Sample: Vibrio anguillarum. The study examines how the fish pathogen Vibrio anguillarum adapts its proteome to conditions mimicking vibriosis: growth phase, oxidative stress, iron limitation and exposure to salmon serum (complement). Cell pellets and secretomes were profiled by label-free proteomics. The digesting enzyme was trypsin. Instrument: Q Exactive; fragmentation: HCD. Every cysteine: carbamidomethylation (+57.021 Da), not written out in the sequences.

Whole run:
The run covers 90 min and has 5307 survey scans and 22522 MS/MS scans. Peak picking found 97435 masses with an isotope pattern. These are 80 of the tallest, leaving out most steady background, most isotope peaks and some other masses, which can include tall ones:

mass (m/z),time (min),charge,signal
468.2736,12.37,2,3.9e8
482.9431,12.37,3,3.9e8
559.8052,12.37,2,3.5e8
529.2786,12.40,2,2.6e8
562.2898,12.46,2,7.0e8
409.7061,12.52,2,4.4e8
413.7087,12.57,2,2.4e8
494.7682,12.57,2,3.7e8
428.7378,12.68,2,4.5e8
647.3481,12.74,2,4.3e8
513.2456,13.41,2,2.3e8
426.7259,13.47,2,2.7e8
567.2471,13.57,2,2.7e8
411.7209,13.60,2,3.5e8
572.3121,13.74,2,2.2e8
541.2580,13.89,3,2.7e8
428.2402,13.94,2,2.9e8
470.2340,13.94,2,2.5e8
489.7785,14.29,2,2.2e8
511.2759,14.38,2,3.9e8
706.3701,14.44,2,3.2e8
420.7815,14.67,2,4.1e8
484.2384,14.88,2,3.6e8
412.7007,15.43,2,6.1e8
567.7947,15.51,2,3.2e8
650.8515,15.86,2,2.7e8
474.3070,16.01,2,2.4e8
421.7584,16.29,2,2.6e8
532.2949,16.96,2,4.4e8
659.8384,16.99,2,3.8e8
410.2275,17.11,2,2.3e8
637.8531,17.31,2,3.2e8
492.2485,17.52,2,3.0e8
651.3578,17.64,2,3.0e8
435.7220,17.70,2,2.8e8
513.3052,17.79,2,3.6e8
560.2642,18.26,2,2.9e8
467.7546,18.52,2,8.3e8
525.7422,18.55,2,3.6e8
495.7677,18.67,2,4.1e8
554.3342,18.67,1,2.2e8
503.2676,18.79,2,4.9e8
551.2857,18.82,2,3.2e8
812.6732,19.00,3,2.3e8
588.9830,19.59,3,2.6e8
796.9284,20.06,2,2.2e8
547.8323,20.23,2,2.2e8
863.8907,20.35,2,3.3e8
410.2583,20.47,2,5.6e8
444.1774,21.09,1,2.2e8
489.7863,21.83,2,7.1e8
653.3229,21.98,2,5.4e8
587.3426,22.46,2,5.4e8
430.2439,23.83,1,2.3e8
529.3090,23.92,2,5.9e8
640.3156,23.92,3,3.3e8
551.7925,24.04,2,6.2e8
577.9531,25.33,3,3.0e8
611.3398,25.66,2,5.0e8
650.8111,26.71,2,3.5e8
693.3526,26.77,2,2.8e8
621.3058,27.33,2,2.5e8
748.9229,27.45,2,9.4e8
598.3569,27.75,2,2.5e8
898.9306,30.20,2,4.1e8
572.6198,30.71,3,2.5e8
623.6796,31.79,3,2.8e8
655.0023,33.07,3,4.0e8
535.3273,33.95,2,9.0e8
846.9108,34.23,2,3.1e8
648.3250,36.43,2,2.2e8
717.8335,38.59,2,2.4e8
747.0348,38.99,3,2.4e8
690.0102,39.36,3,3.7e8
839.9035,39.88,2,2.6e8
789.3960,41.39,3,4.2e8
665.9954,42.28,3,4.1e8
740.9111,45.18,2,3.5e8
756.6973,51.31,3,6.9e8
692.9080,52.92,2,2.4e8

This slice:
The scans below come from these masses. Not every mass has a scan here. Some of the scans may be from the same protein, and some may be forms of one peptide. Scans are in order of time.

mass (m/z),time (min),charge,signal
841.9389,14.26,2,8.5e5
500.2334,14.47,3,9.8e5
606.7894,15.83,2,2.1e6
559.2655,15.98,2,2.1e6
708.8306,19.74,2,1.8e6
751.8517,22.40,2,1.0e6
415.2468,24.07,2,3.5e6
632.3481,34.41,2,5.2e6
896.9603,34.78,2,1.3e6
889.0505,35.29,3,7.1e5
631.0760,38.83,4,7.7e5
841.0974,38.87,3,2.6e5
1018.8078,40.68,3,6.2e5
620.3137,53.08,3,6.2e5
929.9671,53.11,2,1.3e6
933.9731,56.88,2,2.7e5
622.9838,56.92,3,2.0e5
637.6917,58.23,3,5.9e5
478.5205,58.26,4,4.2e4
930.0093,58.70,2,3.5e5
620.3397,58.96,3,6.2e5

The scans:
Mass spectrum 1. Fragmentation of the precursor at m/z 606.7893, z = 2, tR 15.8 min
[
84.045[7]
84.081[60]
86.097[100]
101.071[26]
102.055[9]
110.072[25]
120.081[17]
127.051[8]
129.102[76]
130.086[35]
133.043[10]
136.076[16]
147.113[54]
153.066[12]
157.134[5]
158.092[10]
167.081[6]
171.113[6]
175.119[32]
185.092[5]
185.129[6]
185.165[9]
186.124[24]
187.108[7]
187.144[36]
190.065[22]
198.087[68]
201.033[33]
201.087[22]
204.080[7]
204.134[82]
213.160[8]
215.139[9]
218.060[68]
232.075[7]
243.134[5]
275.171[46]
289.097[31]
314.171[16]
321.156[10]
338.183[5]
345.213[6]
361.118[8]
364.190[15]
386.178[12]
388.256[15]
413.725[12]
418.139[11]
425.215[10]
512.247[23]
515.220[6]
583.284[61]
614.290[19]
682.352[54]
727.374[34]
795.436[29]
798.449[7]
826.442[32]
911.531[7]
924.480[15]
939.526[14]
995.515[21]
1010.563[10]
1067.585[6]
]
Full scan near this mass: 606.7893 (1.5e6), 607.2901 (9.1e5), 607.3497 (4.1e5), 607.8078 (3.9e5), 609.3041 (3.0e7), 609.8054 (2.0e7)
Assignments: 175.119 [y1+], 338.183 [y2+], 425.215 [y3+], 512.247 [y4+], 583.284 [y5+], 682.352 [y6+], 795.436 [y7+], 924.480 [y8+], 995.515 [y9+], 218.060 [b2+], 289.097 [b3+], 418.139 [b4+], 158.092 [y1-NH3+], 321.156 [y2-NH3+], 190.065 [a2+], 314.171 [int(AEL)], 361.118 [int(CAE)], 84.045 [immonium E-H2O], 86.097 [immonium L/I], 102.055 [immonium E], 133.043 [immonium C(cam)], 136.076 [immonium Y]
Candidate: GCAELVASSYR
Match confidence: 99%
From: CDP-glucose 4,6-dehydratase (rfbG, A0ABD4QT98)
Probably co-isolated: RNDEVIVLAGK, 2+, precursor 607.35. Ions: 147.113 [y1+], 204.134 [y2+], 275.171 [y3+], 386.178 [b3+], 388.256 [y4+], 515.220 [b4+], 614.290 [b5+], 727.374 [b6+], 826.442 [b7+], 939.526 [b8+], 1010.563 [b9+], 1067.585 [b10+]

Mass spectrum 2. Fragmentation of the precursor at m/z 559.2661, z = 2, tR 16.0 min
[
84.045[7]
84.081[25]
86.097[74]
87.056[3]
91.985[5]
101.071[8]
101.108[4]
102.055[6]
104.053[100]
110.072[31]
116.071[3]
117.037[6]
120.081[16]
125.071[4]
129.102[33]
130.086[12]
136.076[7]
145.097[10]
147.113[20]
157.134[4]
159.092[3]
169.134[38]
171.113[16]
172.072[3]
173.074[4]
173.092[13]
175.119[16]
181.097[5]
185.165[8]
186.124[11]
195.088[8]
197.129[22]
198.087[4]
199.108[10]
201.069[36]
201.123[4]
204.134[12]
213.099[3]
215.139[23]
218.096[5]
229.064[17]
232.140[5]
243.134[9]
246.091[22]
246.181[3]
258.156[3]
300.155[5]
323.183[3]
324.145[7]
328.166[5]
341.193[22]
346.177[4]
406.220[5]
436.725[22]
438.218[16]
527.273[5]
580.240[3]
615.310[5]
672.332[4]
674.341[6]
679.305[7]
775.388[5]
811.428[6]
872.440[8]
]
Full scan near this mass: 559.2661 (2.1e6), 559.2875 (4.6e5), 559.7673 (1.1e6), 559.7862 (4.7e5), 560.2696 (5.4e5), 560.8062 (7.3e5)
Assignments: 147.113 [y1+], 204.134 [y2+], 341.193 [y3+], 527.273 [y4+], 674.341 [y5+], 775.388 [y6+], 872.440 [y7+], 436.725 [y7++], 246.091 [b2+], 129.102 [y1-H2O+], 130.086 [y1-NH3+], 186.124 [y2-H2O+], 323.183 [y3-H2O+], 229.064 [b2-NH3+], 218.096 [a2+], 328.166 [int(PTF-H2O)], 346.177 [int(PTF)], 84.081 [immonium K-NH3], 87.056 [immonium N], 101.108 [immonium K], 104.053 [immonium M], 110.072 [immonium H], 120.081 [immonium F], 159.092 [immonium W]
Candidate: MNPTFWHGK
Match confidence: 99%
From: CDP-glucose 4,6-dehydratase (rfbG, A0ABD4QT98)

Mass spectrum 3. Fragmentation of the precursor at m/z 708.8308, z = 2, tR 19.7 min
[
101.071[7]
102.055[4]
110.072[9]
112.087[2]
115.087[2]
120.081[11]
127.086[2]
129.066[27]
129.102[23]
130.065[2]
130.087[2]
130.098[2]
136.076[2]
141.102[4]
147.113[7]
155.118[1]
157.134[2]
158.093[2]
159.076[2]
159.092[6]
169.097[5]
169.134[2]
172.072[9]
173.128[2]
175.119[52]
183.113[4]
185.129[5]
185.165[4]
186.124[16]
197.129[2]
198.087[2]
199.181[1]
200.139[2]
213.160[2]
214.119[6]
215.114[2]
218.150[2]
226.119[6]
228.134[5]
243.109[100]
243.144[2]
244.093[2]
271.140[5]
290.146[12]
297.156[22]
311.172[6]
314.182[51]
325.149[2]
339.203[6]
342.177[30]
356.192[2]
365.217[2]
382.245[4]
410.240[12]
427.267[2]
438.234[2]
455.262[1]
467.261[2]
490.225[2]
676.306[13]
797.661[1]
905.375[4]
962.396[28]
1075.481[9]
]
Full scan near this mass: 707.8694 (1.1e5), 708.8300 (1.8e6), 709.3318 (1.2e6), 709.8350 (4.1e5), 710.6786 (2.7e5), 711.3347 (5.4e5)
Assignments: 175.119 [y1+], 290.146 [y2+], 490.225 [y4+], 676.306 [y5+], 905.375 [y8+], 962.396 [y9+], 1075.481 [y10+], 129.066 [b2+], 243.109 [b3+], 342.177 [b4+], 455.262 [b5+], 158.093 [y1-NH3+], 325.149 [b4-NH3+], 438.234 [b5-NH3+], 101.071 [a2+], 215.114 [a3+], 314.182 [a4+], 427.267 [a5+], 172.072 [int(GN)], 185.165 [int(VI-CO)], 186.124 [int(NV-CO)], 213.160 [int(VI)], 214.119 [int(NV)], 228.134 [int(IGG)], 271.140 [int(GNV)], 102.055 [immonium E], 112.087 [immonium R-NH3], 159.092 [immonium W]
Candidate: AGNVIGGGDWAEDR
Match confidence: 99%
From: CDP-glucose 4,6-dehydratase (rfbG, A0ABD4QT98)

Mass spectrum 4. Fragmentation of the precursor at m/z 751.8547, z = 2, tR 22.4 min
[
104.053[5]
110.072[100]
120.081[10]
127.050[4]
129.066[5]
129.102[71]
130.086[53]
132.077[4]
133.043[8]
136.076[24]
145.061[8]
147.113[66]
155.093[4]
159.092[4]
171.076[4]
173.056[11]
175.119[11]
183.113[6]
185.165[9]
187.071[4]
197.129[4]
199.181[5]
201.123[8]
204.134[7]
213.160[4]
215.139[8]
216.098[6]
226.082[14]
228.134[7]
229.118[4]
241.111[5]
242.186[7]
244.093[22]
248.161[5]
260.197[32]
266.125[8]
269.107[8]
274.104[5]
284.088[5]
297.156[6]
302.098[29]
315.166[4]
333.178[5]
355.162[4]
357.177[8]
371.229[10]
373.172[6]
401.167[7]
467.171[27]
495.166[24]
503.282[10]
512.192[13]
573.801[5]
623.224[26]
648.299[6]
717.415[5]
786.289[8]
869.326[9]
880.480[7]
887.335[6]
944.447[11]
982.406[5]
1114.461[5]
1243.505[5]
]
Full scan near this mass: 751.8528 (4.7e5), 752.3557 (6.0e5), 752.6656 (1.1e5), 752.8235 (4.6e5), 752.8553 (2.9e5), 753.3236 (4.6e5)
Assignments: 147.113 [y1+], 260.197 [y2+], 503.282 [y4+], 717.415 [y6+], 880.480 [y7+], 495.166 [b4+], 623.224 [b5+], 786.289 [b6+], 887.335 [b7+], 1114.461 [b9+], 1243.505 [b10+], 129.102 [y1-H2O+], 130.086 [y1-NH3+], 242.186 [y2-H2O+], 371.229 [y3-H2O+], 869.326 [b7-H2O+], 982.406 [b8-H2O+], 467.171 [a4+], 197.129 [int(TI-H2O)], 215.139 [int(TI)], 216.098 [int(NE-CO)], 226.082 [int(NE-H2O)], 228.134 [int(IN)], 241.111 [int(MH-CO)], 244.093 [int(NE)], 266.125 [int(HQ)], 269.107 [int(MH)], 357.177 [int(INE)], 512.192 [int(DMHQ)], 104.053 [immonium M], 110.072 [immonium H], 136.076 [immonium Y]
Candidate: [-17.0265]-QDMHQYTINEIK
Match confidence: 99%
From: CDP-glucose 4,6-dehydratase (rfbG, A0ABD4QT98)

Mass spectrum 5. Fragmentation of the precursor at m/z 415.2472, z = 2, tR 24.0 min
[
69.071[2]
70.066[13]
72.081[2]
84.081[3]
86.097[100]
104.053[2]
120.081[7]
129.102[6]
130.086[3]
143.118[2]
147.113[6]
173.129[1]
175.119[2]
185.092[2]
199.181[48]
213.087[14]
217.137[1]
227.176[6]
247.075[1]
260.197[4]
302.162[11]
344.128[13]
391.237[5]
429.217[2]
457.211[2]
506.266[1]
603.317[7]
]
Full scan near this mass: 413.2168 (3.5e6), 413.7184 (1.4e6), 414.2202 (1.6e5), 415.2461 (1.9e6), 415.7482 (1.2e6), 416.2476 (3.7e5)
Assignments: 147.113 [y1+], 260.197 [y2+], 391.237 [y3+], 506.266 [y4+], 603.317 [y5+], 302.162 [y5++], 227.176 [b2+], 129.102 [y1-H2O+], 130.086 [y1-NH3+], 199.181 [a2+], 185.092 [int(PD-CO)], 213.087 [int(PD)], 247.075 [int(DM)], 344.128 [int(PDM)], 457.211 [int(IPDM)], 70.066 [immonium P], 84.081 [immonium K-NH3], 86.097 [immonium L/I], 104.053 [immonium M]
Candidate: LIPDMLK
Match confidence: 99%
From: CDP-glucose 4,6-dehydratase (rfbG, A0ABD4QT98)

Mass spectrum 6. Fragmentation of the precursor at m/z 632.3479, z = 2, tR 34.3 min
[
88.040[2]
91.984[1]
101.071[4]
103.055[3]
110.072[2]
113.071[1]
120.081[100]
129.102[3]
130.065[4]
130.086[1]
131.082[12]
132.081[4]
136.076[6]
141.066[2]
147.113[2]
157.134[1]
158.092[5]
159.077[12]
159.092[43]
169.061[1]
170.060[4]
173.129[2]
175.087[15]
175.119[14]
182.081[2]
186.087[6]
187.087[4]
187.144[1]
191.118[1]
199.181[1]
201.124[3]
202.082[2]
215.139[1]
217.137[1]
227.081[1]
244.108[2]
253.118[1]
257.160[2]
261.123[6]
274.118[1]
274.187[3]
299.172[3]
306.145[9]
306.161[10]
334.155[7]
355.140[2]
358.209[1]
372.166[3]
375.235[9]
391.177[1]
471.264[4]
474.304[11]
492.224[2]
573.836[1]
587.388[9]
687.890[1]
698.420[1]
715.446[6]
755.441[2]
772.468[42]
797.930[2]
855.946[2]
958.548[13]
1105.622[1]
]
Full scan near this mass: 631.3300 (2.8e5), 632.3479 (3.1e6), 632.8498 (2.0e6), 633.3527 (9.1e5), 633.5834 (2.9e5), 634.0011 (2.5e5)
Assignments: 175.119 [y1+], 274.187 [y2+], 375.235 [y3+], 474.304 [y4+], 587.388 [y5+], 715.446 [y6+], 772.468 [y7+], 958.548 [y8+], 1105.622 [y9+], 159.077 [b2+], 306.145 [b3+], 492.224 [b4+], 158.092 [y1-NH3+], 257.160 [y2-NH3+], 358.209 [y3-NH3+], 698.420 [y6-NH3+], 755.441 [y7-NH3+], 471.264 [y8-NH3++], 141.066 [b2-H2O+], 131.082 [a2+], 173.129 [int(VT-CO)], 186.087 [int(GQ)], 201.124 [int(VT)], 244.108 [int(WG)], 299.172 [int(GQI)], 306.161 [int(FW-CO)], 334.155 [int(FW)], 372.166 [int(WGQ)], 391.177 [int(FWG)], 101.071 [immonium Q], 120.081 [immonium F], 159.092 [immonium W]
Candidate: SAFWGQIVTVR
Match confidence: 99%
From: 4-hydroxy-4-methyl-2-oxoglutarate aldolase (DYL72_04475, A0A241PGT3)

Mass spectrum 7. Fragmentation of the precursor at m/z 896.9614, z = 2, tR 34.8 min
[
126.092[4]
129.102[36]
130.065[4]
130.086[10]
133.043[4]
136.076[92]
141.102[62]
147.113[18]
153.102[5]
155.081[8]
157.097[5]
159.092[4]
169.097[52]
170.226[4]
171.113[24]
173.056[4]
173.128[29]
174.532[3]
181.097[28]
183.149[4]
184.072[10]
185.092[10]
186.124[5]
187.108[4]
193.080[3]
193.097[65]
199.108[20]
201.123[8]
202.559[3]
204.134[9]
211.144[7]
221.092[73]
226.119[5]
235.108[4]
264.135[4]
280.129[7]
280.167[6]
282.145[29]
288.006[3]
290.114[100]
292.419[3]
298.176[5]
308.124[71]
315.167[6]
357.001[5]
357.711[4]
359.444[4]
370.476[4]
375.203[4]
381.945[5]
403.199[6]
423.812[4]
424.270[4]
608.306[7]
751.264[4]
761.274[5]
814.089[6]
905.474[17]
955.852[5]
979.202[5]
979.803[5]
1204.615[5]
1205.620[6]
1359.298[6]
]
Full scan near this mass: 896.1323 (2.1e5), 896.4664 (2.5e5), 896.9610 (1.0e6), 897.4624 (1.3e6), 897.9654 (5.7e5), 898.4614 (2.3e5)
Assignments: 147.113 [y1+], 204.134 [y2+], 608.306 [y5+], 905.474 [y8+], 1204.615 [y11+], 221.092 [b2+], 308.124 [b3+], 129.102 [y1-H2O+], 130.086 [y1-NH3+], 186.124 [y2-H2O+], 187.108 [y2-NH3+], 315.167 [y3-NH3+], 290.114 [b3-H2O+], 403.199 [b4-H2O+], 193.097 [a2+], 280.129 [a3+], 141.102 [int(PA-CO)], 157.097 [int(PS-CO)], 169.097 [int(PA)], 171.113 [int(PT-CO)], 173.128 [int(SL-CO)], 181.097 [int(PT-H2O)], 183.149 [int(LP-CO)], 185.092 [int(PS)], 199.108 [int(PT)], 201.123 [int(SL)], 211.144 [int(LP)], 280.167 [int(SLP-H2O)], 298.176 [int(SLP)], 136.076 [immonium Y], 1205.620 [y11+ iso1]
Candidate: GYSLPAPTTPSLFEQGK
Match confidence: 90%
From: CDP-glucose 4,6-dehydratase (rfbG, A0ABD4QT98)

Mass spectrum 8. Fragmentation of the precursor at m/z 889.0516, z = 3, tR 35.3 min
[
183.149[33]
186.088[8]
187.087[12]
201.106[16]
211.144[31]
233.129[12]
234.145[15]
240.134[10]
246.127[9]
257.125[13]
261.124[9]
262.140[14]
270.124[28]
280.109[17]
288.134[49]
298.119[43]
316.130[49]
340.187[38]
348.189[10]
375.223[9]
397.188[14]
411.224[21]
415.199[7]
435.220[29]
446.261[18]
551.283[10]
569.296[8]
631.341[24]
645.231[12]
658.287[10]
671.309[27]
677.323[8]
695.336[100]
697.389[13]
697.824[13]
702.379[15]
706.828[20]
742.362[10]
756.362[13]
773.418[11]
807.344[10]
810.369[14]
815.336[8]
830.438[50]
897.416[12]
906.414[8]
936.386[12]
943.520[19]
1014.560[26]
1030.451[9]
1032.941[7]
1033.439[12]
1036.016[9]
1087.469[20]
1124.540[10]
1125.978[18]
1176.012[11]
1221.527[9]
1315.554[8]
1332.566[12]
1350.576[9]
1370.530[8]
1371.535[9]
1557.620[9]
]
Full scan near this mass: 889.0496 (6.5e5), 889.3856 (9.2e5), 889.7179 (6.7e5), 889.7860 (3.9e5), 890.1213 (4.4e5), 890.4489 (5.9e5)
Assignments: 234.145 [y2+], 348.189 [y3+], 435.220 [y4+], 695.336 [y6+], 810.369 [y7+], 1030.451 [y9+], 1087.469 [y10+], 1315.554 [y12+], 1032.941 [y18++], 1125.978 [y19++], 316.130 [b2+], 415.199 [b3+], 1221.527 [b9+], 1350.576 [b10+], 677.323 [y6-H2O+], 298.119 [b2-H2O+], 397.188 [b3-H2O+], 1332.566 [b10-H2O+], 288.134 [a2+], 1033.439 [y18++ iso1]
Candidate: EWVWGYREDEPMGGYDPYSNSK
Match confidence: 99%
From: CDP-glucose 4,6-dehydratase (rfbG, A0ABD4QT98)

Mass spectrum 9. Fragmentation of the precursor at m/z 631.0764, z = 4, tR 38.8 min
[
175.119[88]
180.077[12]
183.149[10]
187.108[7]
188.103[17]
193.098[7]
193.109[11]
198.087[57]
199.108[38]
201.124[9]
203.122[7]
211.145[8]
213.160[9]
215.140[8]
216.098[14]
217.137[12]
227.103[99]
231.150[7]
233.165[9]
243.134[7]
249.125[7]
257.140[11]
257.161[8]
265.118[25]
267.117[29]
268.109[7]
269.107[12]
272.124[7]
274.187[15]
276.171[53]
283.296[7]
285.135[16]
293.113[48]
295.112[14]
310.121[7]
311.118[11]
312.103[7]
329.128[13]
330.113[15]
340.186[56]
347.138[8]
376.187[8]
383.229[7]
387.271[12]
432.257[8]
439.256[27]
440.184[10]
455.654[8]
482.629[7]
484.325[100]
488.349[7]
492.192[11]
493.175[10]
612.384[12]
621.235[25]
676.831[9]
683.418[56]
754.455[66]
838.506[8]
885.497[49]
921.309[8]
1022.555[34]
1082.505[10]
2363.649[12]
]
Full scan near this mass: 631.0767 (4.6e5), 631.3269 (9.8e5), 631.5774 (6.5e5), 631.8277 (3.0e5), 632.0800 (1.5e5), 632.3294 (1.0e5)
Assignments: 175.119 [y1+], 274.187 [y2+], 387.271 [y3+], 484.325 [y4+], 612.384 [y5+], 683.418 [y6+], 754.455 [y7+], 885.497 [y8+], 1022.555 [y9+], 216.098 [b2+], 347.138 [b3+], 676.831 [b11++], 257.161 [y2-NH3+], 198.087 [b2-H2O+], 329.128 [b3-H2O+], 330.113 [b3-NH3+], 492.192 [b4-H2O+], 493.175 [b4-NH3+], 621.235 [b5-H2O+], 188.103 [a2+], 183.149 [int(PL-CO)], 199.108 [int(PE-CO)], 211.145 [int(PL)], 213.160 [int(IV)], 215.140 [int(EI-CO)], 227.103 [int(PE)], 243.134 [int(EI)], 257.140 [int(FH-CO)], 265.118 [int(YE-CO)], 267.117 [int(MY-CO)], 269.107 [int(HM)], 276.171 [int(FK)], 285.135 [int(FH)], 293.113 [int(YE)], 295.112 [int(MY)], 340.186 [int(PEI)], 439.256 [int(PEIV)], 440.184 [int(YEF)]
Candidate: QSMYEFKPEIVFHMAAQPLVR
Match confidence: 99%
From: CDP-glucose 4,6-dehydratase (rfbG, A0ABD4QT98)

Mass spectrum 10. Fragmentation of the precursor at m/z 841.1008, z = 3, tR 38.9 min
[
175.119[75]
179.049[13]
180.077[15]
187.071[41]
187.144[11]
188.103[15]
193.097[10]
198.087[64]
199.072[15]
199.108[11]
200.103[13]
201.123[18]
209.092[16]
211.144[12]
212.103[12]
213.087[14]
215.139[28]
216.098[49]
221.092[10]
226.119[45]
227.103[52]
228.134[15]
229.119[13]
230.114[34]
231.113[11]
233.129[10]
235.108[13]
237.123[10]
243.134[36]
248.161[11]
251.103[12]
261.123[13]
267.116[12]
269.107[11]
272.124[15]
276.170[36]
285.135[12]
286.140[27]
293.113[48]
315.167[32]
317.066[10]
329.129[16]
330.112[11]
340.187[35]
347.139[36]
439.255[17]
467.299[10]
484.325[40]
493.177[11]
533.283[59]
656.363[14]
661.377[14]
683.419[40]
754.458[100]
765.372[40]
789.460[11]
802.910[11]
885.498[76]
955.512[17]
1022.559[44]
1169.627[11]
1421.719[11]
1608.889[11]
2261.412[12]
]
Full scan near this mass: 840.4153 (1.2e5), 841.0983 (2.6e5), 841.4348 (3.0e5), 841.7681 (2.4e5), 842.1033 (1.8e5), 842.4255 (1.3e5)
Same neutral mass as scan 9, in a different charge state and at about the same time. Recurring here: scan 9's b2+, b3+, y1+, y4+, y6+, y7+, y8+ and y9+.
Assignments: 175.119 [y1+], 484.325 [y4+], 683.419 [y6+], 754.458 [y7+], 885.498 [y8+], 1022.559 [y9+], 1169.627 [y10+], 216.098 [b2+], 347.139 [b3+], 467.299 [y4-NH3+], 198.087 [b2-H2O+], 199.072 [b2-NH3+], 329.129 [b3-H2O+], 330.112 [b3-NH3+], 493.177 [b4-NH3+], 188.103 [a2+], 340.187 [int(PEI)], 439.255 [int(PEIV)]
Candidate: QSMYEFKPEIVFHMAAQPLVR
Match confidence: 90%
From: CDP-glucose 4,6-dehydratase (rfbG, A0ABD4QT98)

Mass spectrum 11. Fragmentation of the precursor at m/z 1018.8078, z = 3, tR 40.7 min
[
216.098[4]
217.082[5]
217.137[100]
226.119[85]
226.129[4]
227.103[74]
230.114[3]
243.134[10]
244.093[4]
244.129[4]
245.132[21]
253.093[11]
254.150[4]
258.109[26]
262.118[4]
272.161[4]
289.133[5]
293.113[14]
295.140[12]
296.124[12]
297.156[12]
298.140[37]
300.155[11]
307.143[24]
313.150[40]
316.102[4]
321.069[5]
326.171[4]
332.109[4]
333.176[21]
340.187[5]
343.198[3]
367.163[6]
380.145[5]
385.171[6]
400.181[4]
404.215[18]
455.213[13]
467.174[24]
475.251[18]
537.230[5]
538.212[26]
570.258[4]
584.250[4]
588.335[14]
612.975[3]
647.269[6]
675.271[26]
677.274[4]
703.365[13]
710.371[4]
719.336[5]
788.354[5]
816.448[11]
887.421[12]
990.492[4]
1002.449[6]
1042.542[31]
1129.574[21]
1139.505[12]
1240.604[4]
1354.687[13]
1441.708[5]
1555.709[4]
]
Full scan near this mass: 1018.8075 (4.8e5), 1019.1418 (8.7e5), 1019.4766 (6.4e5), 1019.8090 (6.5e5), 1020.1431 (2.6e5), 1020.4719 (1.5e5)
Assignments: 333.176 [y3+], 404.215 [y4+], 475.251 [y5+], 588.335 [y6+], 703.365 [y7+], 816.448 [y8+], 1042.542 [y10+], 1129.574 [y11+], 1354.687 [y13+], 1441.708 [y14+], 258.109 [b3+], 719.336 [b7+], 990.492 [b10+], 1240.604 [y12-NH3+], 230.114 [a3+], 254.150 [int(TGI-H2O)], 272.161 [int(TGI)], 295.140 [int(SPQ-H2O)], 300.155 [int(GEI)], 313.150 [int(SPQ)], 332.109 [int(DSE)], 340.187 [int(PEI)], 380.145 [int(SEY)], 400.181 [int(SPQS)], 455.213 [int(PEID)]
Candidate: AGEISNFTGIDSEYESPQSPEIDLAAGEK
Match confidence: 90%
From: Adenylyl-sulfate kinase (cysC, A0ABD4QTY0)

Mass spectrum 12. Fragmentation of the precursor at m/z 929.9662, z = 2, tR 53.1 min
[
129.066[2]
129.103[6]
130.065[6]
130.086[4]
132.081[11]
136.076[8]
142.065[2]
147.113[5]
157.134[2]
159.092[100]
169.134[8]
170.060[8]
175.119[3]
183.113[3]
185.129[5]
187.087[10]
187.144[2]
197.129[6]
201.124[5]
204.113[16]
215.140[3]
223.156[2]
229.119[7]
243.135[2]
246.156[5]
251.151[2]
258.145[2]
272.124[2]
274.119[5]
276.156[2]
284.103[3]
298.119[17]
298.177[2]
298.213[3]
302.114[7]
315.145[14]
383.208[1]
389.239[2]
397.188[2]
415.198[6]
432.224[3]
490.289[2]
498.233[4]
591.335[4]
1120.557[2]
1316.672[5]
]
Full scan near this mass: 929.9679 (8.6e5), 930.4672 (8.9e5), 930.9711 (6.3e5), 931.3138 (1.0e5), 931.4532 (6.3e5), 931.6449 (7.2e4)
Assignments: 147.113 [y1+], 276.156 [y2+], 389.239 [y3+], 490.289 [y4+], 591.335 [y5+], 1120.557 [y9+], 1316.672 [y11+], 229.119 [b2+], 415.198 [b3+], 129.103 [y1-H2O+], 130.086 [y1-NH3+], 258.145 [y2-H2O+], 397.188 [b3-H2O+], 201.124 [a2+], 169.134 [int(PV-CO)], 187.144 [int(TL-CO)], 197.129 [int(PV)], 215.140 [int(TL)], 243.135 [int(LE)], 274.119 [int(DW-CO)], 302.114 [int(DW)], 315.145 [int(WQ)], 383.208 [int(PVW)], 498.233 [int(PVWD)], 159.092 [immonium W]
Candidate: LDWQPVWDLDTTLEK
Match confidence: 99%
From: CDP-glucose 4,6-dehydratase (rfbG, A0ABD4QT98)

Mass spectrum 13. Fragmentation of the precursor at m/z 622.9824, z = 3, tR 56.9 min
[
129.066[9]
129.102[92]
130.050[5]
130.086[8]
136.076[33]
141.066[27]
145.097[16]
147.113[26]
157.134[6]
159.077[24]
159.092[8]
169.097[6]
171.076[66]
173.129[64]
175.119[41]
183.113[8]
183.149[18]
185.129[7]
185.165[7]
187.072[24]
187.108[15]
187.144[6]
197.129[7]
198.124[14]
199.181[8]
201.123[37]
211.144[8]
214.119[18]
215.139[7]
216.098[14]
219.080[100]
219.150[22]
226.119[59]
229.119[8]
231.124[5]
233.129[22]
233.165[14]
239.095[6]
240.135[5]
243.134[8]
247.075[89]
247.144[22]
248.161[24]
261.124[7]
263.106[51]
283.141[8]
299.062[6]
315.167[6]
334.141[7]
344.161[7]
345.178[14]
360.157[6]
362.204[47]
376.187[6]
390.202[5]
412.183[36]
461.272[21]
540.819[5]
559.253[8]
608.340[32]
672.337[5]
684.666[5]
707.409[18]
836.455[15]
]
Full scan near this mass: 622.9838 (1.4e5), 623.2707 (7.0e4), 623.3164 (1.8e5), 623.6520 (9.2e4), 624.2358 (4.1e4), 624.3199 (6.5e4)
Assignments: 147.113 [y1+], 248.161 [y2+], 362.204 [y3+], 461.272 [y4+], 608.340 [y5+], 707.409 [y6+], 836.455 [y7+], 247.075 [b2+], 360.157 [b3+], 129.102 [y1-H2O+], 130.086 [y1-NH3+], 345.178 [y3-NH3+], 219.080 [a2+], 283.141 [int(PQG)], 315.167 [int(VNT)], 334.141 [int(GEF)], 376.187 [int(EVF)], 390.202 [int(EFI)], 412.183 [int(PQGE)], 559.253 [int(PQGEF)], 672.337 [int(PQGEFI)]
Candidate: DMLPQGEFIEVFVNTK
Match confidence: 99%
From: Adenylyl-sulfate kinase (cysC, A0ABD4QTY0)

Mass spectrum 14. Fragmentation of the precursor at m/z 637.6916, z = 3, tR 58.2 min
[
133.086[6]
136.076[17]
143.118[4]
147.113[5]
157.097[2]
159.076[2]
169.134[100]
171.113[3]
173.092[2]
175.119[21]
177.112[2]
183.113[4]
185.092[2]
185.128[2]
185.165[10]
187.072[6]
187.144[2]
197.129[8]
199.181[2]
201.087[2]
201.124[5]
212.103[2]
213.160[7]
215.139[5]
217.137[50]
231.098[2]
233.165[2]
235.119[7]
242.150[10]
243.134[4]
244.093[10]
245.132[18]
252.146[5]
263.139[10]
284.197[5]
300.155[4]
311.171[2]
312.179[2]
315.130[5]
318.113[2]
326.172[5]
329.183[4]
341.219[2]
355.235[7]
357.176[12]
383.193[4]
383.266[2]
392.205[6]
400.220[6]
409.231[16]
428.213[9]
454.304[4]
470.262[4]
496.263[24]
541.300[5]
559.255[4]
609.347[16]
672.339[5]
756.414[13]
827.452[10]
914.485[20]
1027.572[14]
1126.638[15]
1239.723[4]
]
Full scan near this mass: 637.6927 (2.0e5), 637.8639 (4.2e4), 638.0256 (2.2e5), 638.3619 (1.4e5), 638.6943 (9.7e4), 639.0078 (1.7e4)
Assignments: 175.119 [y1+], 312.179 [y2+], 409.231 [y3+], 496.263 [y4+], 609.347 [y5+], 756.414 [y6+], 827.452 [y7+], 914.485 [y8+], 1027.572 [y9+], 1126.638 [y10+], 1239.723 [y11+], 245.132 [b2+], 559.255 [b6+], 672.339 [b7+], 392.205 [y3-NH3+], 217.137 [a2+], 143.118 [int(GL-CO)], 157.097 [int(SP-CO)], 159.076 [int(SA)], 171.113 [int(GL)], 183.113 [int(LS-H2O)], 185.092 [int(SP)], 185.165 [int(IV-CO)], 187.072 [int(AD)], 201.124 [int(LS)], 213.160 [int(IV)], 235.119 [int(PH)], 242.150 [int(AGL)], 244.093 [int(DAG)], 284.197 [int(GLI)], 315.130 [int(ADAG)], 318.113 [int(MAD)], 355.235 [int(AGLI)], 357.176 [int(DAGL)], 383.266 [int(GLIV)]
Candidate: LMADAGLIVLSAFISPHR
Match confidence: 99%
From: Adenylyl-sulfate kinase (cysC, A0ABD4QTY0)

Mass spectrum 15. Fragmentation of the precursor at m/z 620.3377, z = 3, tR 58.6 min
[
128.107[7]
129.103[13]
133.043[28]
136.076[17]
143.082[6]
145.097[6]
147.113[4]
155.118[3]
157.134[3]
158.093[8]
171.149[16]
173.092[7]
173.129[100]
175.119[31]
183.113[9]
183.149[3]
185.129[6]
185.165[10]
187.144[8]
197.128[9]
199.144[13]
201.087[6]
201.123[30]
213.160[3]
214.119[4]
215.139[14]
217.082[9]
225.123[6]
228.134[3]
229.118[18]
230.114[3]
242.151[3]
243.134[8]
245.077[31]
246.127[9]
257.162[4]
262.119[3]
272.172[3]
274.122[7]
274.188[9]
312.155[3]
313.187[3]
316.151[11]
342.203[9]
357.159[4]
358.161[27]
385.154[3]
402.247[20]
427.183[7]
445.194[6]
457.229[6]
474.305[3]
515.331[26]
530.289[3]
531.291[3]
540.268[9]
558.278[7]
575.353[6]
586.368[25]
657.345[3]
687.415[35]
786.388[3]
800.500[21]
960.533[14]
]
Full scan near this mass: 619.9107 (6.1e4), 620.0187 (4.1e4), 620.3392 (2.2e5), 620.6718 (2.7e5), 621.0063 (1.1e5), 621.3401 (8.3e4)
Assignments: 175.119 [y1+], 274.188 [y2+], 402.247 [y3+], 515.331 [y4+], 586.368 [y5+], 687.415 [y6+], 800.500 [y7+], 960.533 [y8+], 201.123 [b2+], 316.151 [b3+], 445.194 [b4+], 558.278 [b5+], 657.345 [b6+], 786.388 [b7+], 158.093 [y1-NH3+], 257.162 [y2-NH3+], 183.113 [b2-H2O+], 427.183 [b4-H2O+], 540.268 [b5-H2O+], 173.129 [a2+], 145.097 [int(TA-CO)], 157.134 [int(AL-CO)], 173.092 [int(TA)], 185.129 [int(AL)], 185.165 [int(LV-CO)], 187.144 [int(LT-CO)], 197.128 [int(LT-H2O)], 213.160 [int(LV)], 215.139 [int(LT)], 217.082 [int(DE-CO)], 225.123 [int(EL-H2O)], 228.134 [int(QV)], 229.118 [int(ID)], 242.151 [int(LQ)], 243.134 [int(EL)], 245.077 [int(DE)], 246.127 [int(IC-CO)], 274.122 [int(IC)], 313.187 [int(ALQ)], 342.203 [int(ELV)], 358.161 [int(IDE)], 457.229 [int(DELV)], 133.043 [immonium C(cam)]
Candidate: SIDELVEICLTALQVR
Match confidence: 99%
From: Adenylyl-sulfate kinase (cysC, A0ABD4QTY0)

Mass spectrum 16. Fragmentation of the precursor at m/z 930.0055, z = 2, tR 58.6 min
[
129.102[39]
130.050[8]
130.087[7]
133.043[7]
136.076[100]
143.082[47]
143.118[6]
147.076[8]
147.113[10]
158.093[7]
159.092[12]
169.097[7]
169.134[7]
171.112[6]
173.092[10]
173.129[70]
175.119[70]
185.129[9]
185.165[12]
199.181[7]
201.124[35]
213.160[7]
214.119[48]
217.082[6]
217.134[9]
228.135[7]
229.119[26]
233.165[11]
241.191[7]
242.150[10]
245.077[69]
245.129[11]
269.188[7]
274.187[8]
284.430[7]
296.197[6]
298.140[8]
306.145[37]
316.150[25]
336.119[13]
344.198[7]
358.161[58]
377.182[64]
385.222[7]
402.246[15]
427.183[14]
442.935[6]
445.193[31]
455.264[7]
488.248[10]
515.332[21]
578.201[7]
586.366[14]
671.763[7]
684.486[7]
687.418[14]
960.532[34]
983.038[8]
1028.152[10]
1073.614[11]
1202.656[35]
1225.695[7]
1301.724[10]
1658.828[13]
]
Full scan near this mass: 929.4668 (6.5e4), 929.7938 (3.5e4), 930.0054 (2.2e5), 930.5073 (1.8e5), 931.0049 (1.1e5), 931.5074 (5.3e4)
The same neutral mass as scan 15, in a different charge state and at about the same time. The peaks in common include scan 15's b4+, y1+, y2+, y3+, y4+, y5+, y6+ and y8+.
Assignments: 175.119 [y1+], 274.187 [y2+], 402.246 [y3+], 515.332 [y4+], 586.366 [y5+], 687.418 [y6+], 960.532 [y8+], 1073.614 [y9+], 1202.656 [y10+], 1301.724 [y11+], 201.124 [b2+], 316.150 [b3+], 445.193 [b4+], 158.093 [y1-NH3+], 385.222 [y3-NH3+], 298.140 [b3-H2O+], 427.183 [b4-H2O+], 173.129 [a2+], 358.161 [int(IDE)], 133.043 [immonium C(cam)]
Candidate: SIDELVEICLTALQVR
Match confidence: 99%
From: Adenylyl-sulfate kinase (cysC, A0ABD4QTY0)

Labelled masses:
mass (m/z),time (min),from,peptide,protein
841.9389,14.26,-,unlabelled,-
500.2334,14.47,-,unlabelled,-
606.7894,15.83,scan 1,GCAELVASSYR,rfbG
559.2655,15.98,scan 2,MNPTFWHGK,rfbG
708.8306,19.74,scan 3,AGNVIGGGDWAEDR,rfbG
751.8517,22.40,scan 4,[-17.0265]-QDMHQYTINEIK,rfbG
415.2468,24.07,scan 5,LIPDMLK,rfbG
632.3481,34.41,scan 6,SAFWGQIVTVR,4-hydroxy-4-methyl-2-oxoglutarate aldolase (A0A241PGT3)
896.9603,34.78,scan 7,GYSLPAPTTPSLFEQGK,rfbG
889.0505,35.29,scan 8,EWVWGYREDEPMGGYDPYSNSK,rfbG
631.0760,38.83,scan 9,QSMYEFKPEIVFHMAAQPLVR,rfbG
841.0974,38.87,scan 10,QSMYEFKPEIVFHMAAQPLVR,rfbG
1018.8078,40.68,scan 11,AGEISNFTGIDSEYESPQSPEIDLAAGEK,cysC
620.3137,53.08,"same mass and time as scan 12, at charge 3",LDWQPVWDLDTTLEK,rfbG
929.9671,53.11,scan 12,LDWQPVWDLDTTLEK,rfbG
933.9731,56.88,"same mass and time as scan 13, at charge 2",DMLPQGEFIEVFVNTK,cysC
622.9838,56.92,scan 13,DMLPQGEFIEVFVNTK,cysC
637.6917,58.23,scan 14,LMADAGLIVLSAFISPHR,cysC
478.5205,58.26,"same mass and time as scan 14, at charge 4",LMADAGLIVLSAFISPHR,cysC
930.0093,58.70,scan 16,SIDELVEICLTALQVR,cysC
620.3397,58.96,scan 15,SIDELVEICLTALQVR,cysC

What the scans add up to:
- Scans 1, 2, 3, 4, 5, 7, 8, 9, 10 and 12: 9 peptides of CDP-glucose 4,6-dehydratase (rfbG, A0ABD4QT98). These scans cover residues 1-9, 37-53, 73-93, 139-171, 192-212, 313-327 and 339-350 of its 360 residues.
- Scans 11, 13, 14, 15 and 16: 4 peptides of Adenylyl-sulfate kinase (cysC, A0ABD4QTY0). These scans cover residues 99-116, 124-139 and 157-201 of its 205 residues.